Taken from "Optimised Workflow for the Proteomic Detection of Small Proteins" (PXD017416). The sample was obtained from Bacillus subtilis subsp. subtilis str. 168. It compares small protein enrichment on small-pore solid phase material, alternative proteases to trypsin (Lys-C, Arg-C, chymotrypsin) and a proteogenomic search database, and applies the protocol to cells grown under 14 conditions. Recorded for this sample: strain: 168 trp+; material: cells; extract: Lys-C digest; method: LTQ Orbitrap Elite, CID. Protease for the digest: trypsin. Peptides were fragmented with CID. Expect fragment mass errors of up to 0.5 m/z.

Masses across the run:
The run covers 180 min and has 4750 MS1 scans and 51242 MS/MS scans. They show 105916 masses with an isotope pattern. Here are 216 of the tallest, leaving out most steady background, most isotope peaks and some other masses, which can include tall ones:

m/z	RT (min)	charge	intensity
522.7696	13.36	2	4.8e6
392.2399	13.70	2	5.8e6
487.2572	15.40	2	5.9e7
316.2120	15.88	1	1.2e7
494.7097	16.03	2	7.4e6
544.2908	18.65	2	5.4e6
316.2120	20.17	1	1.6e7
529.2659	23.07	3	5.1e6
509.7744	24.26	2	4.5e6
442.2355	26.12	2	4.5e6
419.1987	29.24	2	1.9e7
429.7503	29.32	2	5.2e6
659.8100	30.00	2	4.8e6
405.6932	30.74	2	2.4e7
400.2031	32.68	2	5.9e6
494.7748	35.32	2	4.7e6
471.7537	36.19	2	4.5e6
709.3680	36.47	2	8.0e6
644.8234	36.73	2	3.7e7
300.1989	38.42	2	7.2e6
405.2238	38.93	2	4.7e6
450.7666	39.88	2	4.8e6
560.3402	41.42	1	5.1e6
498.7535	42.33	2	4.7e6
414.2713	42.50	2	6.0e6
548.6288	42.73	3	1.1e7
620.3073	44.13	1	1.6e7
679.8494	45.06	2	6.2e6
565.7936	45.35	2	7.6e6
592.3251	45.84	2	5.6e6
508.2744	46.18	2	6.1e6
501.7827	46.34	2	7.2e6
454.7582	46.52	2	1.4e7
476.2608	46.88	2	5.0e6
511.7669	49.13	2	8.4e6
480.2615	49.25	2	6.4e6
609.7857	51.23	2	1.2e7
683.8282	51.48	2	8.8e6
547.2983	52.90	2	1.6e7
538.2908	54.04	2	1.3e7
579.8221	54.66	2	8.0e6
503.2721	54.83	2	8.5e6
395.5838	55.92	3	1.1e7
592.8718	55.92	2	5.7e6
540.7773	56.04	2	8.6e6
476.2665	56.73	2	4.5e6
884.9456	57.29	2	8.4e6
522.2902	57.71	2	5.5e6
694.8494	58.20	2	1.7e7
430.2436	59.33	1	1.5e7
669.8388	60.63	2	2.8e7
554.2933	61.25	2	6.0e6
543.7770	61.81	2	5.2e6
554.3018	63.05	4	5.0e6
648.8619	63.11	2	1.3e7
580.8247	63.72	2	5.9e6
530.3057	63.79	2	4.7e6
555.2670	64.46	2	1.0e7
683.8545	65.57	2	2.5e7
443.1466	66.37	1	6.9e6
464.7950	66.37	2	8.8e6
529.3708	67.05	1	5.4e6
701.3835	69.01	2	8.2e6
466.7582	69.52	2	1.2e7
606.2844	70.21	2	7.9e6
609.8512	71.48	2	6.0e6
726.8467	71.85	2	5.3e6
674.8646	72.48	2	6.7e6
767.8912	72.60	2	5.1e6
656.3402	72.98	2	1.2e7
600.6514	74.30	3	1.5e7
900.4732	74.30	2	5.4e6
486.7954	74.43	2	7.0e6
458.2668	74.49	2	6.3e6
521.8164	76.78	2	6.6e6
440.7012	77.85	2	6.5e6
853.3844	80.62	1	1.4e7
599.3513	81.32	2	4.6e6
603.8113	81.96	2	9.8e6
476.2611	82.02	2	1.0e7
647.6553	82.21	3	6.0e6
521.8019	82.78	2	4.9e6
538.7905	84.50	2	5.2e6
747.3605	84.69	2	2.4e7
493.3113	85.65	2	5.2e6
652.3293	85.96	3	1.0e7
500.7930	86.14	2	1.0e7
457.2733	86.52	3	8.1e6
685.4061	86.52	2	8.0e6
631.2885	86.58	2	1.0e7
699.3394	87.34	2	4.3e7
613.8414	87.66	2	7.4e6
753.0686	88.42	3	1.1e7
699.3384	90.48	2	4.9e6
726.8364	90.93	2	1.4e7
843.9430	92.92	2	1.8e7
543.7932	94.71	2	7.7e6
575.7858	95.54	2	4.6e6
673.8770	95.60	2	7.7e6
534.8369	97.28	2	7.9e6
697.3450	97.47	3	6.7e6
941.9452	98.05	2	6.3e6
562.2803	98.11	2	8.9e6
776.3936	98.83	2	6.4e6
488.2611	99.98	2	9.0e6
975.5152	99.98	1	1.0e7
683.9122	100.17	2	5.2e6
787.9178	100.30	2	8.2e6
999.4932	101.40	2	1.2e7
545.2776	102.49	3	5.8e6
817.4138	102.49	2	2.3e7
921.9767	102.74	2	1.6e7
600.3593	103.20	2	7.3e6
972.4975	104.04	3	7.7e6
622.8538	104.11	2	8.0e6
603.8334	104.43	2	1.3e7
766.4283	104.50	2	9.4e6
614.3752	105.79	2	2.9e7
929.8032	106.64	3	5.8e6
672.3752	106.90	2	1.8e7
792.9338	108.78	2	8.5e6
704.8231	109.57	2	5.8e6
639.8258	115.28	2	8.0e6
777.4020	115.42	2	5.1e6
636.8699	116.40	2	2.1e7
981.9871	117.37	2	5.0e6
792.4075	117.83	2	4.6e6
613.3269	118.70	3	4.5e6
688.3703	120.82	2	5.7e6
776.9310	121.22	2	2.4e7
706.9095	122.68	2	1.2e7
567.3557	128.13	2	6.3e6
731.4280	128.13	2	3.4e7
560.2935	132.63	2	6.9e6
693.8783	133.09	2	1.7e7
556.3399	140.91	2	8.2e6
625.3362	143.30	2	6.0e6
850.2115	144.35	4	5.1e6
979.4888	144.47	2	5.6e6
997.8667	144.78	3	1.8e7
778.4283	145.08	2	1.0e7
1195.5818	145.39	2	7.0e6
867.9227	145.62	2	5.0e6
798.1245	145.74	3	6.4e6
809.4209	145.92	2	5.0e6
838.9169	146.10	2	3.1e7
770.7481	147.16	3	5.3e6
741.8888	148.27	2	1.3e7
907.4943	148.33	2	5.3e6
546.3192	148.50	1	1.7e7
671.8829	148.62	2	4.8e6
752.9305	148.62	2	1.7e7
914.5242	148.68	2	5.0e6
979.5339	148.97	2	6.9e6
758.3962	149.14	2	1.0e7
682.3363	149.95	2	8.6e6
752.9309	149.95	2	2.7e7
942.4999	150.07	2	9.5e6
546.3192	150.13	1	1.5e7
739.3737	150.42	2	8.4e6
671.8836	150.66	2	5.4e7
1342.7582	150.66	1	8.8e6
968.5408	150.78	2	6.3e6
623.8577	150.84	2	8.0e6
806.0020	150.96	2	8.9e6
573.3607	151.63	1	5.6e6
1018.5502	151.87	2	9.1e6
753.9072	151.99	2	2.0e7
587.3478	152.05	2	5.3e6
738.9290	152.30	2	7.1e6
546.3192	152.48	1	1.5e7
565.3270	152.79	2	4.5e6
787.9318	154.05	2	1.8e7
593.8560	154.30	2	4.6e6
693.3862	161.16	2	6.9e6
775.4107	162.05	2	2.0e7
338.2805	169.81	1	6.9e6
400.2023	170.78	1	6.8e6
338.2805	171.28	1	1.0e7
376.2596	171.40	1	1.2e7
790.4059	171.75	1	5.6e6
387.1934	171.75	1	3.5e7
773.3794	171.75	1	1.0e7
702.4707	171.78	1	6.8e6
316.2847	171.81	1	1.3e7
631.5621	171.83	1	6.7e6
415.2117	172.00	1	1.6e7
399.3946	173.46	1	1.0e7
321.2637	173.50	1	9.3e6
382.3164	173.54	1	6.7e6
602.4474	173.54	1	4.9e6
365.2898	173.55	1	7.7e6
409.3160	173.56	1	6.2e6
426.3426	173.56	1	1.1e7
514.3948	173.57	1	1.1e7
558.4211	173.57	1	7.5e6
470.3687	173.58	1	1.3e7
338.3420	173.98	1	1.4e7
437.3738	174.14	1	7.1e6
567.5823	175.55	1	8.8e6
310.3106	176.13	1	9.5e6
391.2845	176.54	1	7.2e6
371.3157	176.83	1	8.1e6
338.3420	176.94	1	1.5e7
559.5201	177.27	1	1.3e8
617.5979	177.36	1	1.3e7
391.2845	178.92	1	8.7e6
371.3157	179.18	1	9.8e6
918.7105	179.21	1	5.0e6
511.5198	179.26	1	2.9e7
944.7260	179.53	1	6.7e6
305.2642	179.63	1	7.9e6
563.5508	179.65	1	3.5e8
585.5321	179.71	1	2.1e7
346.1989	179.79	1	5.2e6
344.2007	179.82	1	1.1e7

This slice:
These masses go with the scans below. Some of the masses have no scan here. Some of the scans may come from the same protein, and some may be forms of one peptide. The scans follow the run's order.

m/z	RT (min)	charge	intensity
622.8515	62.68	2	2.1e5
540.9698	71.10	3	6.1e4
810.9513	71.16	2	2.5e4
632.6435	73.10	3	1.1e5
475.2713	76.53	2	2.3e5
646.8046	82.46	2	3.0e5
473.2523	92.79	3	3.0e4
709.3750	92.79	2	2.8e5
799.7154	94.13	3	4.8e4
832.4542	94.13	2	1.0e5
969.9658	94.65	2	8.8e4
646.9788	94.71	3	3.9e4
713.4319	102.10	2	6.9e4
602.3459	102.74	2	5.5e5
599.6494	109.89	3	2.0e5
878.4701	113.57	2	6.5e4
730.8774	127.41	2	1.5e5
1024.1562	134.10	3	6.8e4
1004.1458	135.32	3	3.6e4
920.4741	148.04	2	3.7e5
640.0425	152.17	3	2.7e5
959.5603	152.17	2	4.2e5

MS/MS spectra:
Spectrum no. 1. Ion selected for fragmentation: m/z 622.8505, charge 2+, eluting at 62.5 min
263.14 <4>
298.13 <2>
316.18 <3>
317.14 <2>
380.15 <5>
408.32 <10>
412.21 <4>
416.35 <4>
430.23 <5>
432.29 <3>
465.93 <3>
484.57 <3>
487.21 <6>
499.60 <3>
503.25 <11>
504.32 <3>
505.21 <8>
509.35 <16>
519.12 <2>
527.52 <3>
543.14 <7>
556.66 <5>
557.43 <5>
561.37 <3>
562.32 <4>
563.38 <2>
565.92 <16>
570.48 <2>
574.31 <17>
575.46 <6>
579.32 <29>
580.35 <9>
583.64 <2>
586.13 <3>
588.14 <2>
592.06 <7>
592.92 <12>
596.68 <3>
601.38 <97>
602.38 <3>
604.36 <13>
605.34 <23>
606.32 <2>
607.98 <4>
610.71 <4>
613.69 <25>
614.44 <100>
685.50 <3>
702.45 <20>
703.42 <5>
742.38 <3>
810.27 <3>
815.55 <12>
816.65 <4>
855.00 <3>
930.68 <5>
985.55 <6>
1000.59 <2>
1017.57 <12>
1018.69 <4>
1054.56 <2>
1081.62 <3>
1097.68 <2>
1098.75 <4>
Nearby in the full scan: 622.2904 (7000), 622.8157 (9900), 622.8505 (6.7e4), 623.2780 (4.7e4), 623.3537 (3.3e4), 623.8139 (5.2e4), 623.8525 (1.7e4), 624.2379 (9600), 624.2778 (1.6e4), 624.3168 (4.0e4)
Fragment annotation: 408.32: y7++, 412.21: b4-H2O, 416.35: y3, 430.23: b4, 503.25: y4, 504.32: y4 iso1, 509.35: y9++, 565.92: y10++, 574.31: y5, 575.46: y5 iso1, 613.69: precursor-H2O++, 685.50: y6-NH3, 702.45: y6, 703.42: y6 iso1, 742.38: b7, 815.55: y7, 816.65: y7 iso1, 930.68: y8, 985.55: b9, 1000.59: y9-NH3, 1017.57: y9, 1018.69: y9 iso1, 1081.62: b10-NH3, 1098.75: b10
First choice: [Carbamyl]-AISDIQASRIK (prob. 0.90)
From: Uncharacterized oxidoreductase YrbE (yrbE, O05389)

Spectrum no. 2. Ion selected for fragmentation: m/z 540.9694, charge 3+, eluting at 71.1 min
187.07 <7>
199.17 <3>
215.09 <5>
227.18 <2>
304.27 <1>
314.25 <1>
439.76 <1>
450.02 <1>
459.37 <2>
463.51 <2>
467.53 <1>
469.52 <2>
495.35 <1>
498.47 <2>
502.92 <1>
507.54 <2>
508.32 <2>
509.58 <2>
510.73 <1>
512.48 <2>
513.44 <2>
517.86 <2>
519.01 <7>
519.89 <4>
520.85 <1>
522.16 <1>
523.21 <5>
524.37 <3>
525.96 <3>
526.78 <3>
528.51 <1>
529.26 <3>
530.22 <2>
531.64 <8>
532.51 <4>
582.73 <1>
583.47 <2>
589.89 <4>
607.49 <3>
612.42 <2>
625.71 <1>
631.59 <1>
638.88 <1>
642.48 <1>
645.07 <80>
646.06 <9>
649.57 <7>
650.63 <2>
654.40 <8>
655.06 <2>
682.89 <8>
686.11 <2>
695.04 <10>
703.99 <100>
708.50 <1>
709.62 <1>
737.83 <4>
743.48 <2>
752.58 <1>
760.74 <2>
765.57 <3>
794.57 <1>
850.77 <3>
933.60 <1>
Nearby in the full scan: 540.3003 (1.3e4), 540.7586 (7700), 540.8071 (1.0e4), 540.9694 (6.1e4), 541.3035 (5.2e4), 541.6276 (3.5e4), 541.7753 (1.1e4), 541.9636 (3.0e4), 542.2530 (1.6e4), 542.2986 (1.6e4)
Fragment annotation: 215.09: b2, 589.89: y11++, 607.49: y5, 654.40: y12++, 695.04: y13-H2O++, 703.99: y13++, 765.57: y7
First choice: TIVENGEIGTPHLLK (prob. 0.99)
From: Uncharacterized oxidoreductase YrbE (yrbE, O05389)

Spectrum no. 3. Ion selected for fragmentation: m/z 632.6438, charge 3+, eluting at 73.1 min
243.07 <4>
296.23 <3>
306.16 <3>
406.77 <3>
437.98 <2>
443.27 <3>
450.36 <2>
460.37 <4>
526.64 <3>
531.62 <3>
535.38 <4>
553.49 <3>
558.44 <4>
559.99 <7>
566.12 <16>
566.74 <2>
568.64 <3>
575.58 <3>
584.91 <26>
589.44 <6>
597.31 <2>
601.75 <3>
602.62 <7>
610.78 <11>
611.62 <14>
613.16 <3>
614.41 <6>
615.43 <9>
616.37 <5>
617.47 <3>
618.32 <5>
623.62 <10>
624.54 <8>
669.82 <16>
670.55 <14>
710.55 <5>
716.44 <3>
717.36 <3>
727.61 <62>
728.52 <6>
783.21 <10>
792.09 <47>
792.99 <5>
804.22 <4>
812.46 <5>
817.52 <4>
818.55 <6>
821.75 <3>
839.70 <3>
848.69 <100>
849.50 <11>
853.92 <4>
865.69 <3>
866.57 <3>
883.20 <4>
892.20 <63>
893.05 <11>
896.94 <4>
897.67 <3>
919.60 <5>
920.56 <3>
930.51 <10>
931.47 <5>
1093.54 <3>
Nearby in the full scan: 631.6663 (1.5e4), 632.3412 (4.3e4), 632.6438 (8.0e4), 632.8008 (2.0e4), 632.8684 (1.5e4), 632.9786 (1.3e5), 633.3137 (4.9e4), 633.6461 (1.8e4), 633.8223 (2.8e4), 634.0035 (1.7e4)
Fragment annotation: 296.23: b3-H2O, 443.27: b4, 535.38: y9++, 558.44: b5, 566.12: y15+++, 584.91: y10++, 597.31: b6-H2O, 615.43: b6, 669.82: y12++, 717.36: b13++, 727.61: y13++, 783.21: y14-H2O++ or y14-NH3++, 792.09: y14++, 812.46: y7, 848.69: y15++, 892.20: y16++
First choice: ISLEDGIVQEPDHGC[Carbamidomethyl]VK (prob. 0.99)
From: Assimilatory nitrite reductase [NAD(P)H] small subunit (nasE, P42436)

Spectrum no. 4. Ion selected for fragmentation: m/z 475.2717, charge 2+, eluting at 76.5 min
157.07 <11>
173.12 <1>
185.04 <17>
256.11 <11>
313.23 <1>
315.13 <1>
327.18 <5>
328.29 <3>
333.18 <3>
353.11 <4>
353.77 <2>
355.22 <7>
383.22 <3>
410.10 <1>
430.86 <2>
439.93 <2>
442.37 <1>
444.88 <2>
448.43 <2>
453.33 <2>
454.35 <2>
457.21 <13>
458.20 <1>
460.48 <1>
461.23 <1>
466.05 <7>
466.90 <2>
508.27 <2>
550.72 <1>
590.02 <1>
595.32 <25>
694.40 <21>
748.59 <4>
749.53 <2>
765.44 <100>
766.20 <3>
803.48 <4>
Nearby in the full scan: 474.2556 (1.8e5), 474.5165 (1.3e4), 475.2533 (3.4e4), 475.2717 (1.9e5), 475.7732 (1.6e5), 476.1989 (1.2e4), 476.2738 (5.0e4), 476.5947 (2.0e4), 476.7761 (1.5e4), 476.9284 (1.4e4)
Fragment annotation: 157.07: a2, 185.04: b2, 256.11: b3, 327.18: a4, 355.22: b4, 383.22: y7++, 508.27: y4, 595.32: y5, 694.40: y6, 765.44: y7, 803.48: b8
First choice: AIAVSDFVK (prob. 0.99)
From: Uncharacterized sugar kinase YdjE (ydjE, O34768)

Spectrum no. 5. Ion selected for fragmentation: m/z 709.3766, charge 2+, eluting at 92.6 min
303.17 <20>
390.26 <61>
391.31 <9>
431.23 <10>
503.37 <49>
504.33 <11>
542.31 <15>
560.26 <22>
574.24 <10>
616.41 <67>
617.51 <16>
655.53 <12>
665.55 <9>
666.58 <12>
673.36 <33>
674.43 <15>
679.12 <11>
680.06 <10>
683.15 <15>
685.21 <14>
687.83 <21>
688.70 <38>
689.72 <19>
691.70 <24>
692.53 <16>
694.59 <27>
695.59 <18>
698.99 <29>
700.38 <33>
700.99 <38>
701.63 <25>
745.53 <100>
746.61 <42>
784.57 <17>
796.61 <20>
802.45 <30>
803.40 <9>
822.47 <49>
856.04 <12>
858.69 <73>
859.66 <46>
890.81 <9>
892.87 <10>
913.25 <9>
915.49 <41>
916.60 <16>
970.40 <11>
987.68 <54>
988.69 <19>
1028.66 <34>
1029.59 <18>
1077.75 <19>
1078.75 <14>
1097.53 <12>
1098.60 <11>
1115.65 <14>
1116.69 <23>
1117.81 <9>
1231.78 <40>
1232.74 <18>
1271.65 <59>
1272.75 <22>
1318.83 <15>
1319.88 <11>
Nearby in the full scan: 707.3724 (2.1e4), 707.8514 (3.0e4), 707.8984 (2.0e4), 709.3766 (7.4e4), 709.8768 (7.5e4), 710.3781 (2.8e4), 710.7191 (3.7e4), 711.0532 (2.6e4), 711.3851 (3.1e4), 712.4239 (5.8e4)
Fragment annotation: 303.17: y3, 390.26: y4, 391.31: y4 iso1, 431.23: b4, 503.37: y5, 504.33: y5 iso1, 542.31: b5-H2O, 560.26: b5, 616.41: y6, 617.51: y6 iso1, 673.36: b6, 674.43: b6 iso1, 700.38: precursor-H2O++, 745.53: y7, 746.61: y7 iso1, 802.45: b7, 803.40: b7 iso1, 858.69: y8, 859.66: y8 iso1, 915.49: b8, 916.60: b8 iso1, 987.68: y9, 988.69: y9 iso1, 1028.66: b9, 1029.59: b9 iso1, 1097.53: b10-H2O, 1115.65: b10, 1116.69: y10, 1117.81: y10 iso1, 1231.78: y11, 1232.74: y11 iso1, 1271.65: b12, 1272.75: b12 iso1, 1318.83: y12, 1319.88: y12 iso1
First choice: VSDEELEIISGVK (prob. 0.99)
From: Uncharacterized sugar kinase YdjE (ydjE, O34768)

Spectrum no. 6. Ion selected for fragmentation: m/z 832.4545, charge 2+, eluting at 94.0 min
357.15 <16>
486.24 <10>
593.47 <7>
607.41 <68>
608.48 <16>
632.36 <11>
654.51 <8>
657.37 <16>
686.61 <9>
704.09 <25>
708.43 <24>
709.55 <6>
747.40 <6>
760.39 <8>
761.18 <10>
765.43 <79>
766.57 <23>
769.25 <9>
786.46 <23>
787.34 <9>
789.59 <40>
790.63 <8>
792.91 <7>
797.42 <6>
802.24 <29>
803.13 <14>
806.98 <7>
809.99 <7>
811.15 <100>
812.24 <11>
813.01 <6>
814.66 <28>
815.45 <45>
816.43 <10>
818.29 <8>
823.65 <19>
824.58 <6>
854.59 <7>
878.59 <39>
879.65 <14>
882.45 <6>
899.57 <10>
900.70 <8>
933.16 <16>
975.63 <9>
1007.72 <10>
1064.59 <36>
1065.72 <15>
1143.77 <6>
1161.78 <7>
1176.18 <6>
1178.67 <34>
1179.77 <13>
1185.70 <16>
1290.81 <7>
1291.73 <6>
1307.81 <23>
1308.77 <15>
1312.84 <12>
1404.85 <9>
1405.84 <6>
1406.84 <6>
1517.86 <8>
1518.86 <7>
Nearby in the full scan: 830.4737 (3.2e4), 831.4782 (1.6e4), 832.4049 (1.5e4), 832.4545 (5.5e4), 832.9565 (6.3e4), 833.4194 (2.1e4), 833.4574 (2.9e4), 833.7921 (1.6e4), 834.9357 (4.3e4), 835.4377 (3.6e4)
Relative to scan 2, this peptide measures about 43.01 Da heavier. The peaks in common include scan 2's y5, y7, y12++ and y13++.
Fragment annotation: 357.15: b3, 486.24: b4, 607.41: y5, 608.48: y5 iso1, 654.51: y12++, 657.37: b6, 704.09: y13++, 708.43: y6, 709.55: y6 iso1, 747.40: y7-H2O, 760.39: y14++, 765.43: y7, 766.57: y7 iso1, 786.46: b7, 787.34: b7 iso1, 823.65: precursor-H2O++, 878.59: y8, 879.65: y8 iso1, 882.45: b8-NH3, 899.57: b8, 1007.72: y9, 1064.59: y10, 1065.72: y10 iso1, 1161.78: y11-NH3, 1178.67: y11, 1179.77: y11 iso1, 1290.81: y12-NH3, 1307.81: y12, 1308.77: y12 iso1, 1404.85: b13, 1405.84: b13 iso1, 1406.84: y13, 1517.86: b14, 1518.86: b14 iso1
First choice: [Carbamyl]-TIVENGEIGTPHLLK (prob. 0.85)
From: Uncharacterized oxidoreductase YrbE (yrbE, O05389)

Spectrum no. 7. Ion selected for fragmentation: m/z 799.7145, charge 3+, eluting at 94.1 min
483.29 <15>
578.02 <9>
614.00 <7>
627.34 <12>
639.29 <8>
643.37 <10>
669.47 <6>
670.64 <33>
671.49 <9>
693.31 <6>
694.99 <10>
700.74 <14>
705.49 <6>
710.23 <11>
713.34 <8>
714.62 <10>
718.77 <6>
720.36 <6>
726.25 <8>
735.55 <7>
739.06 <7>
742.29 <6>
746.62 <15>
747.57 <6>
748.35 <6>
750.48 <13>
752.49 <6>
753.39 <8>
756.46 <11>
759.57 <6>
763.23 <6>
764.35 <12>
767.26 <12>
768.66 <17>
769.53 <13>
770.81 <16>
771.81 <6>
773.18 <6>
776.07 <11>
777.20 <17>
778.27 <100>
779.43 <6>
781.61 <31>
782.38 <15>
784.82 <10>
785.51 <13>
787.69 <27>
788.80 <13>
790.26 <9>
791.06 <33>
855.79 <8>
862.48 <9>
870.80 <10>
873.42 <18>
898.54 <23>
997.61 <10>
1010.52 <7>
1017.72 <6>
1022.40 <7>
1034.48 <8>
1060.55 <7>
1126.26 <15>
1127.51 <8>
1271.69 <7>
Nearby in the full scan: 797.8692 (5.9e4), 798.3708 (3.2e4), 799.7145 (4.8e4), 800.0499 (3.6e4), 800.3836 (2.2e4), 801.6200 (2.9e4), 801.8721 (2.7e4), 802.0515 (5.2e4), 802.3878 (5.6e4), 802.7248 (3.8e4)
Fragment annotation: 627.34: b13-H2O++, 639.29: y5, 693.31: y6-NH3, 700.74: b14++, 710.23: y6, 714.62: y13++, 750.48: b15++, 784.82: b16-H2O++, 873.42: b9, 898.54: y8, 997.61: y9, 1034.48: y19++, 1060.55: b21++, 1126.26: b22++, 1271.69: b13
First choice: [Carbamyl]-GSAAADNSRPTTVEVSTADFVMK (prob. 0.30)
From: Uncharacterized oxidoreductase YrbE (yrbE, O05389), if the peptide is right

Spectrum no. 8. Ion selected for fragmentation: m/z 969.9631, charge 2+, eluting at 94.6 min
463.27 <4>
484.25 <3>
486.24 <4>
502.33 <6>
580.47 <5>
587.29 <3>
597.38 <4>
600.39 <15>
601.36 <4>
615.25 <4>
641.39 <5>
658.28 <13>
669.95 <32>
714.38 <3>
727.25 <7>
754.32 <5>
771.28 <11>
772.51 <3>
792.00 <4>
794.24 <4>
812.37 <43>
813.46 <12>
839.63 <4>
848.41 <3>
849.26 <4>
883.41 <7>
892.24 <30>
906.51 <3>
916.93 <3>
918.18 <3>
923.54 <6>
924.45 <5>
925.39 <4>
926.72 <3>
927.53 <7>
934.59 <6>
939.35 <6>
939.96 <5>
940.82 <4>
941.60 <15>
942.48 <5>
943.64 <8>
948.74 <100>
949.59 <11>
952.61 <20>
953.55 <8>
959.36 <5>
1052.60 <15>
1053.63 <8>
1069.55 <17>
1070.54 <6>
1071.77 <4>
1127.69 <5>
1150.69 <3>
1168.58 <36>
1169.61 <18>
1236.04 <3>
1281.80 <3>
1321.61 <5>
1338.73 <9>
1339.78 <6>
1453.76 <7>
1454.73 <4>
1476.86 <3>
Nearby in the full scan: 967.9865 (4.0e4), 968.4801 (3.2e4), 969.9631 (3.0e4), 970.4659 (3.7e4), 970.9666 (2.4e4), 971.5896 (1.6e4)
Relative to scan 3, this peptide measures about 43.00 Da heavier. The peaks in common include that scan's y7, y12++, y14++ and y16++. Moved by the same mass: that scan's b4 to 486.24, b5 to 601.36, b6 to 658.28.
Fragment annotation: 463.27: y4, 486.24: b4, 600.39: y5, 601.36: b5, 658.28: b6, 669.95: y12++, 771.28: b7, 792.00: y14++, 812.37: y7, 813.46: y7 iso1, 892.24: y16++, 923.54: y8-H2O, 941.60: y8, 942.48: y8 iso1, 1052.60: y9-NH3, 1053.63: y9-NH3 iso1, 1069.55: y9, 1070.54: y9 iso1, 1127.69: b10, 1150.69: y10-H2O, 1168.58: y10, 1169.61: y10 iso1, 1281.80: y11, 1338.73: y12, 1453.76: y13, 1454.73: y13 iso1, 1476.86: b13
First choice: [Carbamyl]-ISLEDGIVQEPDHGC[Carbamidomethyl]VK (prob. 0.90)
From: Assimilatory nitrite reductase [NAD(P)H] small subunit (nasE, P42436)

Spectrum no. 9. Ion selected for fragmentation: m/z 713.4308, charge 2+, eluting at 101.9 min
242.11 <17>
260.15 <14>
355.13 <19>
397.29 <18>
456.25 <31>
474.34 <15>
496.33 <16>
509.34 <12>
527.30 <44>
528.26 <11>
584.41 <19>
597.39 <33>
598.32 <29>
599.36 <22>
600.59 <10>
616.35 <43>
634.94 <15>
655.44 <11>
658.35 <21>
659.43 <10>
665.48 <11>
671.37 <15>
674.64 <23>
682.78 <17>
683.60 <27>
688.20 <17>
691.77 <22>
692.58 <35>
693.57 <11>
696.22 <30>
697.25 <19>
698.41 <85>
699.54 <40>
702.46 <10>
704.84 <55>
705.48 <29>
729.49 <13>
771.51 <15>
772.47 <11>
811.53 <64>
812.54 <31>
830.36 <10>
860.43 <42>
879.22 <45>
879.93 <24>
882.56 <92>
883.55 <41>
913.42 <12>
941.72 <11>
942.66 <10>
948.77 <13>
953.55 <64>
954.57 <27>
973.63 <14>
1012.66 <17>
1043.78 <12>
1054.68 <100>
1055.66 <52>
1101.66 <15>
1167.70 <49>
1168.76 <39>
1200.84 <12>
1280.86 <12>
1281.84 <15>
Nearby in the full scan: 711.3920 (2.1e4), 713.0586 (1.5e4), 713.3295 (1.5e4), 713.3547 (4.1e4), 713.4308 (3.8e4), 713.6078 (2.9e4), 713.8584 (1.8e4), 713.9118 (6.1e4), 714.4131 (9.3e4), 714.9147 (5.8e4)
Fragment annotation: none made
First choice: none found

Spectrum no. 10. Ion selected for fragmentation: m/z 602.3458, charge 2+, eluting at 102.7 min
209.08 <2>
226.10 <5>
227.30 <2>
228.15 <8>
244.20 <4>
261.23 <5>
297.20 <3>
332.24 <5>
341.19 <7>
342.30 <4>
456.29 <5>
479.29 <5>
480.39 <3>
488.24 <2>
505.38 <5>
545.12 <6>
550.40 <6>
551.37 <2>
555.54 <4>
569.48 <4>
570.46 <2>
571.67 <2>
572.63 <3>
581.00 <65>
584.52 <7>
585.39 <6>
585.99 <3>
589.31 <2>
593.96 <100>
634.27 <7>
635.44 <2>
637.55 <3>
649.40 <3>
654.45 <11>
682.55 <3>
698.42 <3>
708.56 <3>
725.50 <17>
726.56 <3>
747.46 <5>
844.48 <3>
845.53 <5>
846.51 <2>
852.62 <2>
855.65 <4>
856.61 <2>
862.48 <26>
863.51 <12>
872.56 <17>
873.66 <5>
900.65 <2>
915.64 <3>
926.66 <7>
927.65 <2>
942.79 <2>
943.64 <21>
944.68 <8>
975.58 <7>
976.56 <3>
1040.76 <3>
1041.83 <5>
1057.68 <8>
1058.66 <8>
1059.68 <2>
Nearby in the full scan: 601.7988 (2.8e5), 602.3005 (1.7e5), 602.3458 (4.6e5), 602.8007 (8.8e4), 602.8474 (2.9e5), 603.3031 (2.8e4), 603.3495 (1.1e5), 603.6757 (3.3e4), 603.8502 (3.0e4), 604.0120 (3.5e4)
Fragment annotation: 244.20: y2-NH3, 261.23: y2, 332.24: y3, 479.29: y4, 550.40: y5, 551.37: y5 iso1, 555.54: b4, 649.40: y6, 654.45: b5, 708.56: b6-NH3, 725.50: b6, 726.56: b6 iso1, 872.56: b7, 873.66: b7 iso1, 915.64: a8, 926.66: b8-NH3, 927.65: b8-NH3 iso1, 943.64: b8, 944.68: b8 iso1, 1057.68: b9
First choice: [Carbamyl]-LREIVAFANK (prob. 0.80)
From: Uncharacterized sugar kinase YdjE (ydjE, O34768), if the peptide is right

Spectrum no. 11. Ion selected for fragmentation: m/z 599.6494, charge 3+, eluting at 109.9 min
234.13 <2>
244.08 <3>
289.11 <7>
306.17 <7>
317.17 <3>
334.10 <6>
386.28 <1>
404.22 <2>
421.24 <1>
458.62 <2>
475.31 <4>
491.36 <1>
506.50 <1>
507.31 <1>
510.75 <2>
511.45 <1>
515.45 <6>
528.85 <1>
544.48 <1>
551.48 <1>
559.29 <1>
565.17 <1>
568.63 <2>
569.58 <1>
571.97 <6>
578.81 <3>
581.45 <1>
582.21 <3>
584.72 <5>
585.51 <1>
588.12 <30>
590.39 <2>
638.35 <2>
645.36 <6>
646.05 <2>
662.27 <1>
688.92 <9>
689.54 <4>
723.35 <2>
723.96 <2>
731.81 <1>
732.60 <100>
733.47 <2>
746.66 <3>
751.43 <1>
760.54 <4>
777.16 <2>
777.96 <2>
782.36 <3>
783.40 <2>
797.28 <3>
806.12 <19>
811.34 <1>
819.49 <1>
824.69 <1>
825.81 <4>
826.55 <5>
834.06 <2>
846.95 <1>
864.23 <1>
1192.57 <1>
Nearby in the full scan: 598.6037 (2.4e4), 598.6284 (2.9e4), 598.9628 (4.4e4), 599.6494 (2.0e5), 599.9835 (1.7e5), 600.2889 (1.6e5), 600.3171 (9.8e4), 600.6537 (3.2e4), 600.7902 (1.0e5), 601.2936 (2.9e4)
Fragment annotation: 289.11: y3, 334.10: b2, 458.62: y9++, 475.31: y5, 515.45: y10++, 571.97: y11++, 588.12: y6, 688.92: y13++, 723.35: y14-H2O++, 732.60: y14++, 760.54: y8, 806.12: y15++, 825.81: b15++
First choice: WFSSFILRDGLGEAAK (prob. 0.99)
From: Inosose dehydratase (iolE, P42416)

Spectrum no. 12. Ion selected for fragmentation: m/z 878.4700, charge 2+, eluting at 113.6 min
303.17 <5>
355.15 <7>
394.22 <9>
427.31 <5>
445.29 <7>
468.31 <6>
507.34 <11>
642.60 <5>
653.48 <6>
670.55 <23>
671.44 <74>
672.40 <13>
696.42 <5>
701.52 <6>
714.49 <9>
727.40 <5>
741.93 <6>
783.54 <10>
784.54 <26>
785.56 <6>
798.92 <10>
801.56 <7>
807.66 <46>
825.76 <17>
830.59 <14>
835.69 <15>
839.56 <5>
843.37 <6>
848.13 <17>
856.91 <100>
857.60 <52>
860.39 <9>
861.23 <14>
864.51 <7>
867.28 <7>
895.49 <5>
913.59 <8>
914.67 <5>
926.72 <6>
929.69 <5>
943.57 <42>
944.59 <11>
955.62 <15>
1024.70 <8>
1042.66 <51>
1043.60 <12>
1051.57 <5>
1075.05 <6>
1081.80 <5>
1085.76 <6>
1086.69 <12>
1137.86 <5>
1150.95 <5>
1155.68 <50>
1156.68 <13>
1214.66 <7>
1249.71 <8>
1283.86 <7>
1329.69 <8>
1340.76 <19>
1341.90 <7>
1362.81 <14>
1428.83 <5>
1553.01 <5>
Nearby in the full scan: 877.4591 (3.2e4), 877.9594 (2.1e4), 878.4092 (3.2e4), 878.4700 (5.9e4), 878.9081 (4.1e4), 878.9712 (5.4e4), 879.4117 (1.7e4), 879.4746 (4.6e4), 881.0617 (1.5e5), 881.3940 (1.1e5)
Fragment annotation: 303.17: b2, 427.31: y4-H2O, 642.60: y11++, 653.48: y6-H2O, 671.44: y6, 672.40: y6 iso1, 696.42: b6-H2O, 714.49: b6, 727.40: y13++, 784.54: y7, 785.56: y7 iso1, 807.66: y14++, 843.37: b7, 895.49: y8-H2O, 913.59: y8, 914.67: y8 iso1, 1042.66: y9, 1043.60: y9 iso1, 1085.76: b9, 1155.68: y10, 1156.68: y10 iso1, 1283.86: y11, 1340.76: y12, 1341.90: y12 iso1, 1553.01: b13
First choice: [Carbamyl]-VC[Carbamidomethyl]IGKIEELPEQLGK (prob. 0.85)
From: Assimilatory nitrite reductase [NAD(P)H] small subunit (nasE, P42436)

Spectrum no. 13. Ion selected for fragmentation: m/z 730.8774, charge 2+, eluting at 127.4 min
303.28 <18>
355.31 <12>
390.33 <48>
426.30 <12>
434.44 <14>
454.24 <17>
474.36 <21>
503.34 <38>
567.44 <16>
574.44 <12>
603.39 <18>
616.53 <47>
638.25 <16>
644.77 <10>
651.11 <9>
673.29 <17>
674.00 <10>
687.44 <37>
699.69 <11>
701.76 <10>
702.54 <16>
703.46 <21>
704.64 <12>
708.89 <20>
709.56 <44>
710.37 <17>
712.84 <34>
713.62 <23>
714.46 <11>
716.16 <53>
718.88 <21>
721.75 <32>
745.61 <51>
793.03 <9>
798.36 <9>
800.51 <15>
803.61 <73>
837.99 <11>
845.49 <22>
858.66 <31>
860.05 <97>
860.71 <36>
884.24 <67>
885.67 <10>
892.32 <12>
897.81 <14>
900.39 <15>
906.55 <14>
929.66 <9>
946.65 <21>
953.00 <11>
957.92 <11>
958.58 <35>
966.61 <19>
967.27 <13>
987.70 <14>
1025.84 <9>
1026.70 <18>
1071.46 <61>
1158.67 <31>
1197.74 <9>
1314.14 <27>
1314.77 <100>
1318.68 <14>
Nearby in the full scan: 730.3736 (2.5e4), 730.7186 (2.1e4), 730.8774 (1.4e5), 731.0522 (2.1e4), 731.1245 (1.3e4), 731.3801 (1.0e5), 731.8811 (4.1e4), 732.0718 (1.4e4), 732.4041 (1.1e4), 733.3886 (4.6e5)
Against scan 5, this peptide measures about 43.00 Da heavier. The peaks in common include that scan's y3, y4, y5, y6, y7, y8, y9 and y12. Shifted by that mass: that scan's b4 to 474.36, b5 to 603.39, b7 to 845.49, b8 to 958.58, b10 to 1158.67.
Fragment annotation: 303.28: y3, 390.33: y4, 474.36: b4, 503.34: y5, 603.39: b5, 616.53: y6, 721.75: precursor-H2O++, 745.61: y7, 845.49: b7, 858.66: y8, 958.58: b8, 987.70: y9, 1158.67: b10, 1197.74: b11-H2O, 1314.77: b12, 1318.68: y12
First choice: [Carbamyl]-VSDEELEIISGVK (prob. 0.90)
From: Uncharacterized sugar kinase YdjE (ydjE, O34768)

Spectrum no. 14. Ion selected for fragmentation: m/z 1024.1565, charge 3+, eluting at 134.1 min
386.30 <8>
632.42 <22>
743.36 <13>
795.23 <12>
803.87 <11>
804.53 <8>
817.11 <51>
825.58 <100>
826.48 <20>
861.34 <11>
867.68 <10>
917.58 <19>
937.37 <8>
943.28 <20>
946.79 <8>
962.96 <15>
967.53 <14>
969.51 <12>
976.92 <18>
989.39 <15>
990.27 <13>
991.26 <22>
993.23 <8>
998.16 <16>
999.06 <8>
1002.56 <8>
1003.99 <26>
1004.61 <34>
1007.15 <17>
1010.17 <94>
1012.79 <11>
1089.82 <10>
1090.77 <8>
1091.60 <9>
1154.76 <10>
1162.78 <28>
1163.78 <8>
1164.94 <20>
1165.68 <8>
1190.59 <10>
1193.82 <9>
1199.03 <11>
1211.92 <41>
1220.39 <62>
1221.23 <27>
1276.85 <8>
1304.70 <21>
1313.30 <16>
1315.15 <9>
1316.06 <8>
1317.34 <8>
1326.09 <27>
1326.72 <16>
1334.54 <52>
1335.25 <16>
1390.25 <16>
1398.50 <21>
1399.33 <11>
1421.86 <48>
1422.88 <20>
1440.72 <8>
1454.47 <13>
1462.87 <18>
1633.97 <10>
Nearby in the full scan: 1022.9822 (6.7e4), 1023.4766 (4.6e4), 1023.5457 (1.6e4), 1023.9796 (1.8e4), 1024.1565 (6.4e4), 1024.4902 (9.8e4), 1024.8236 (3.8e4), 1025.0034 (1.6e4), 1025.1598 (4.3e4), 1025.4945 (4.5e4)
Fragment annotation: 386.30: y3-H2O, 632.42: y5, 743.36: b6, 804.53: y14++, 825.58: b14++, 861.34: b15++ or y22-H2O+++, 917.58: b16++, 989.39: y8 or b8, 991.26: b17++, 1162.78: b20++, 1164.94: y20++, 1220.39: b21++, 1276.85: b22++, 1334.54: b23++, 1398.50: b24++, 1421.86: y12, 1422.88: y12 iso1, 1462.87: b25++
First choice: [Carbamyl]-QNGERDFVFNRGADALFTLEDIDQEK (prob. 0.65)
From: Uncharacterized sugar kinase YdjE (ydjE, O34768), if the peptide is right

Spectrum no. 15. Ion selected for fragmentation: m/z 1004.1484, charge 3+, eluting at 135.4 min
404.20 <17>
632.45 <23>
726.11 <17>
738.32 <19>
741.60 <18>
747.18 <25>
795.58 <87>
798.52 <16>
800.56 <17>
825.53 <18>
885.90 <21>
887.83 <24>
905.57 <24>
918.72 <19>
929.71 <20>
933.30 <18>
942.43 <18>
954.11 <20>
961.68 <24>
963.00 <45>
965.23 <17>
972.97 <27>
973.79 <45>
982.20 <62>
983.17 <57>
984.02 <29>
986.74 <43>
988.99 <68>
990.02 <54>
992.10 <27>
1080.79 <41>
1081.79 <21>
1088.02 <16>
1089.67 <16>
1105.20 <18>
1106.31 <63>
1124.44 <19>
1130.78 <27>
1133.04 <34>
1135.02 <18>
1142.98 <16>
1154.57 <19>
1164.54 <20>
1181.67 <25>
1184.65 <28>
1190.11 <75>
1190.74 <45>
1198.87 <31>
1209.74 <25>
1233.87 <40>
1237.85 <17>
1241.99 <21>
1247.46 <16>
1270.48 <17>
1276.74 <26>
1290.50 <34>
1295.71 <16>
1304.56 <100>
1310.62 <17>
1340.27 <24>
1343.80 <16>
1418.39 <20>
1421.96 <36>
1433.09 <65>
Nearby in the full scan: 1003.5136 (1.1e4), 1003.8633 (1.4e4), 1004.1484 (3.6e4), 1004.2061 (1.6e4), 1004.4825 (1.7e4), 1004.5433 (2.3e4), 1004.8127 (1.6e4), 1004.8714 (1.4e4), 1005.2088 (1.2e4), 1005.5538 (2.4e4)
Fragment annotation: 404.20: y3, 632.45: y5, 738.32: b13++, 747.18: y6, 795.58: b14++, 887.83: b16++, 1164.54: y20++, 1190.11: b21++, 1304.56: b23++, 1433.09: b25++
First choice: [Gln->pyro-Glu]-QNGERDFVFNRGADALFTLEDIDQEK (prob. 0.90)
From: Uncharacterized sugar kinase YdjE (ydjE, O34768)

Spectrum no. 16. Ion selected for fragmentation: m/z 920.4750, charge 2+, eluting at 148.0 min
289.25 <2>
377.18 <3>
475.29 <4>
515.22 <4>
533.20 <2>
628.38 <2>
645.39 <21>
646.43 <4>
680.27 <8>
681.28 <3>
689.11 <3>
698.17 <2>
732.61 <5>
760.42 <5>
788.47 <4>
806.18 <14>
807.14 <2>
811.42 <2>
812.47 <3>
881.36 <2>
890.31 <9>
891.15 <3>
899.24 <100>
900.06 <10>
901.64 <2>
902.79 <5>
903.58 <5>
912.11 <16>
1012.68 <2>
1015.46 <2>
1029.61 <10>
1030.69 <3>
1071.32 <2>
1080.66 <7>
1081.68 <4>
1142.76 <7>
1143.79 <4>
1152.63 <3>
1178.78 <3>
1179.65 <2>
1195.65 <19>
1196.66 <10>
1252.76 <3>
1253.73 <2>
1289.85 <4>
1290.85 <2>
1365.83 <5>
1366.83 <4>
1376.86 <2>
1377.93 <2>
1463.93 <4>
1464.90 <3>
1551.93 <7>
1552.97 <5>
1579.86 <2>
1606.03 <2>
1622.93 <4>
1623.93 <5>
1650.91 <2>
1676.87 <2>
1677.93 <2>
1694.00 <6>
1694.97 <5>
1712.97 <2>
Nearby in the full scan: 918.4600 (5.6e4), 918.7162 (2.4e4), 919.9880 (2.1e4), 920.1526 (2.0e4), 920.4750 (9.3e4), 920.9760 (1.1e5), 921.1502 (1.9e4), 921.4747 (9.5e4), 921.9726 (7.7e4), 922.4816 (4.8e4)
Relative to scan 11, the neutral mass is about 43.01 Da heavier. Shared peaks include that scan's y3, y5, y8, y13++, y14++ and y15++. Shifted by that mass: that scan's b2 to 377.18.
Fragment annotation: 289.25: y3, 377.18: b2, 475.29: y5, 533.20: b4-H2O, 628.38: y7-NH3, 645.39: y7, 646.43: y7 iso1, 680.27: b5-H2O or y13-H2O++, 689.11: y13++, 732.61: y14++, 760.42: y8, 806.18: y15++, 811.42: b6, 1012.68: y10-NH3, 1029.61: y10, 1030.69: y10 iso1, 1080.66: b8, 1081.68: b8 iso1, 1142.76: y11, 1143.79: y11 iso1, 1178.78: b9-NH3, 1179.65: b9-NH3 iso1, 1195.65: b9, 1196.66: b9 iso1, 1252.76: b10, 1253.73: b10 iso1, 1289.85: y12, 1290.85: y12 iso1, 1365.83: b11, 1366.83: b11 iso1, 1376.86: y13, 1377.93: y13 iso1, 1463.93: y14, 1464.90: y14 iso1, 1551.93: b13, 1552.97: b13 iso1, 1622.93: b14, 1676.87: b15-NH3, 1677.93: b15-NH3 iso1, 1694.00: b15, 1694.97: b15 iso1
First choice: [Carbamyl]-WFSSFILRDGLGEAAK (prob. 0.90)
From: Inosose dehydratase (iolE, P42416)

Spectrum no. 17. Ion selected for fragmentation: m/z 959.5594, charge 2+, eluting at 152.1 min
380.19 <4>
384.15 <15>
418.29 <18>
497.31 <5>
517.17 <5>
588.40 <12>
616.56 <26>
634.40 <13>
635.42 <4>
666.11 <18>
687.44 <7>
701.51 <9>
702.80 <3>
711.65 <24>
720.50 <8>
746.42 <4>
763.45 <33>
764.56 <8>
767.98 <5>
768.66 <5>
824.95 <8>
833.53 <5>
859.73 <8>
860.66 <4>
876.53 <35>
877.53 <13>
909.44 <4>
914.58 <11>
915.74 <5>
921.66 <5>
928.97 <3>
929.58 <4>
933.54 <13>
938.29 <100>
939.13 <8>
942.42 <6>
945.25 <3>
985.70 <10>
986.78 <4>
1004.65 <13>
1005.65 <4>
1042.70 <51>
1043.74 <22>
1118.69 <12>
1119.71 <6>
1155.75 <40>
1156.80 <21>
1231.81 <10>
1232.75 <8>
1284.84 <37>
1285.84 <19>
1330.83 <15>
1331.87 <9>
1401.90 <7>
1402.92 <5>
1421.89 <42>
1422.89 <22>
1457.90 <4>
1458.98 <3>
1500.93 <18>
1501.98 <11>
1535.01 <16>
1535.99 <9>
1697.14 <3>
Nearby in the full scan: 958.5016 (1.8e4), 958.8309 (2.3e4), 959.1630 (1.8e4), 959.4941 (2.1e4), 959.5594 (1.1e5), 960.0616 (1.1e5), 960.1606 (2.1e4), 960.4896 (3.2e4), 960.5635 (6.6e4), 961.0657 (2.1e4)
Fragment annotation: 384.15: b4, 418.29: y4, 497.31: b5, 588.40: y6, 616.56: b12++ or b6-H2O, 634.40: b6, 635.42: b6 iso1, 666.11: b13++, 687.44: y7, 701.51: b14++, 711.65: y14++, 746.42: b7-NH3, 763.45: b7, 764.56: b7 iso1, 767.98: y15++, 876.53: b8, 877.53: b8 iso1, 914.58: y9, 915.74: y9 iso1, 933.54: b9, 985.70: y10, 986.78: y10 iso1, 1004.65: b10, 1005.65: b10 iso1, 1042.70: y11, 1043.74: y11 iso1, 1118.69: b11, 1119.71: b11 iso1, 1155.75: y12, 1156.80: y12 iso1, 1231.81: b12, 1232.75: b12 iso1, 1284.84: y13, 1285.84: y13 iso1, 1330.83: b13, 1331.87: b13 iso1, 1401.90: b14, 1402.92: b14 iso1, 1421.89: y14, 1422.89: y14 iso1, 1500.93: b15, 1501.98: b15 iso1, 1535.01: y15, 1535.99: y15 iso1, 1697.14: b17-H2O
First choice: [Carbamyl]-GVAILHEIGANIVAVTLGK (prob. 0.75)
From: Uncharacterized sugar kinase YdjE (ydjE, O34768), if the peptide is right

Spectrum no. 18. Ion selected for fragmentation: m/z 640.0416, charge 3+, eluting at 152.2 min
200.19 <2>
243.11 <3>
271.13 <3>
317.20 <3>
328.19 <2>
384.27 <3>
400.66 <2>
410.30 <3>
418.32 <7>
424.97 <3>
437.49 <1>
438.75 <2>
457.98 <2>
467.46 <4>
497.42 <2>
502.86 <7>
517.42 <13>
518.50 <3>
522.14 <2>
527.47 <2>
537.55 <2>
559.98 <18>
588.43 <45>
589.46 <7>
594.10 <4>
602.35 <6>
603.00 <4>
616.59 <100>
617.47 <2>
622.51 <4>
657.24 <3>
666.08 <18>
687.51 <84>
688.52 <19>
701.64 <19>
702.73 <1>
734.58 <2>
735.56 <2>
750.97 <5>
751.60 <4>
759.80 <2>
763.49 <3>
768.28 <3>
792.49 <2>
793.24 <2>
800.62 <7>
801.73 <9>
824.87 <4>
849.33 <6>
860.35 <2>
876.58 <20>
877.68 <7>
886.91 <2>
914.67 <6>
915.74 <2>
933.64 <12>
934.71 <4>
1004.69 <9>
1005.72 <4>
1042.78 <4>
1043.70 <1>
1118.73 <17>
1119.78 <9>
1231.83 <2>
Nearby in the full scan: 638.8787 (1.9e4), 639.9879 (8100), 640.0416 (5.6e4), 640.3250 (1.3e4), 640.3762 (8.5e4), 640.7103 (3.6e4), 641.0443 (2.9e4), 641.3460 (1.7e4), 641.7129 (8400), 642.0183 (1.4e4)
Fragment annotation: 200.19: b2, 271.13: b3, 384.27: b4, 418.32: y4, 467.46: b9++, 497.42: b5, 502.86: b10++, 517.42: y5, 518.50: y5 iso1, 559.98: b11++, 588.43: y6, 589.46: y6 iso1, 616.59: b12++, 666.08: b13++, 687.51: y7, 688.52: y7 iso1, 701.64: b14++, 750.97: b15++, 763.49: b7, 768.28: y15++, 792.49: b16-H2O++, 800.62: y8, 801.73: b16++, 876.58: b8, 914.67: y9, 915.74: y9 iso1, 933.64: b9, 934.71: b9 iso1, 1004.69: b10, 1005.72: b10 iso1, 1042.78: y11, 1043.70: y11 iso1, 1118.73: b11, 1119.78: b11 iso1, 1231.83: b12
First choice: [Carbamyl]-GVAILHEIGANIVAVTLGK (prob. 0.85)
From: Uncharacterized sugar kinase YdjE (ydjE, O34768)

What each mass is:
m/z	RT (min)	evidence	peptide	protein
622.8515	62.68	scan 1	[Carbamyl]-AISDIQASRIK	yrbE
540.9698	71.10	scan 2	TIVENGEIGTPHLLK	yrbE
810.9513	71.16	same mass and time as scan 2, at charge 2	TIVENGEIGTPHLLK	yrbE
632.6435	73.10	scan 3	ISLEDGIVQEPDHGC[Carbamidomethyl]VK	nasE
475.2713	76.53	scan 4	AIAVSDFVK	ydjE
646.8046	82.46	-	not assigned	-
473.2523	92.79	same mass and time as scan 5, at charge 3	VSDEELEIISGVK	ydjE
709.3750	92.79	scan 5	VSDEELEIISGVK	ydjE
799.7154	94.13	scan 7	[Carbamyl]-GSAAADNSRPTTVEVSTADFVMK (only a guess)	yrbE, if the peptide is right
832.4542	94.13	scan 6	[Carbamyl]-TIVENGEIGTPHLLK	yrbE
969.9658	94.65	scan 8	[Carbamyl]-ISLEDGIVQEPDHGC[Carbamidomethyl]VK	nasE
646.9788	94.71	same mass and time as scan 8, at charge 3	[Carbamyl]-ISLEDGIVQEPDHGC[Carbamidomethyl]VK	nasE
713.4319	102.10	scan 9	not assigned	-
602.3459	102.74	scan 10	[Carbamyl]-LREIVAFANK (uncertain)	ydjE, if the peptide is right
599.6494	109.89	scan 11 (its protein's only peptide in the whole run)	WFSSFILRDGLGEAAK	iolE (rests on one peptide)
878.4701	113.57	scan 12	[Carbamyl]-VC[Carbamidomethyl]IGKIEELPEQLGK	nasE
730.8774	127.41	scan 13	[Carbamyl]-VSDEELEIISGVK	ydjE
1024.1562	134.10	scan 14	[Carbamyl]-QNGERDFVFNRGADALFTLEDIDQEK (uncertain)	ydjE, if the peptide is right
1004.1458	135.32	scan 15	[Gln->pyro-Glu]-QNGERDFVFNRGADALFTLEDIDQEK	ydjE
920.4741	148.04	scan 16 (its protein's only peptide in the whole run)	[Carbamyl]-WFSSFILRDGLGEAAK	iolE (rests on one peptide)
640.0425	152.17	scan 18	[Carbamyl]-GVAILHEIGANIVAVTLGK	ydjE
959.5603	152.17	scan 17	[Carbamyl]-GVAILHEIGANIVAVTLGK (uncertain)	ydjE, if the peptide is right

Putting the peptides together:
- Scans 1, 2 and 6: 2 peptides of Uncharacterized oxidoreductase YrbE (yrbE, O05389). These scans cover residues 33-43 and 137-151 of its 341 residues. Scan 7 may belong here too.
- Scans 3, 8 and 12: 2 peptides of Assimilatory nitrite reductase [NAD(P)H] small subunit (nasE, P42436). These scans cover residues 9-23 and 75-91 of its 106 residues.
- Scans 4, 5, 13, 15 and 18: 4 peptides of Uncharacterized sugar kinase YdjE (ydjE, O34768). These scans cover residues 99-124, 187-208 and 213-231 of its 320 residues. Scans 10, 14 and 17 may belong here too.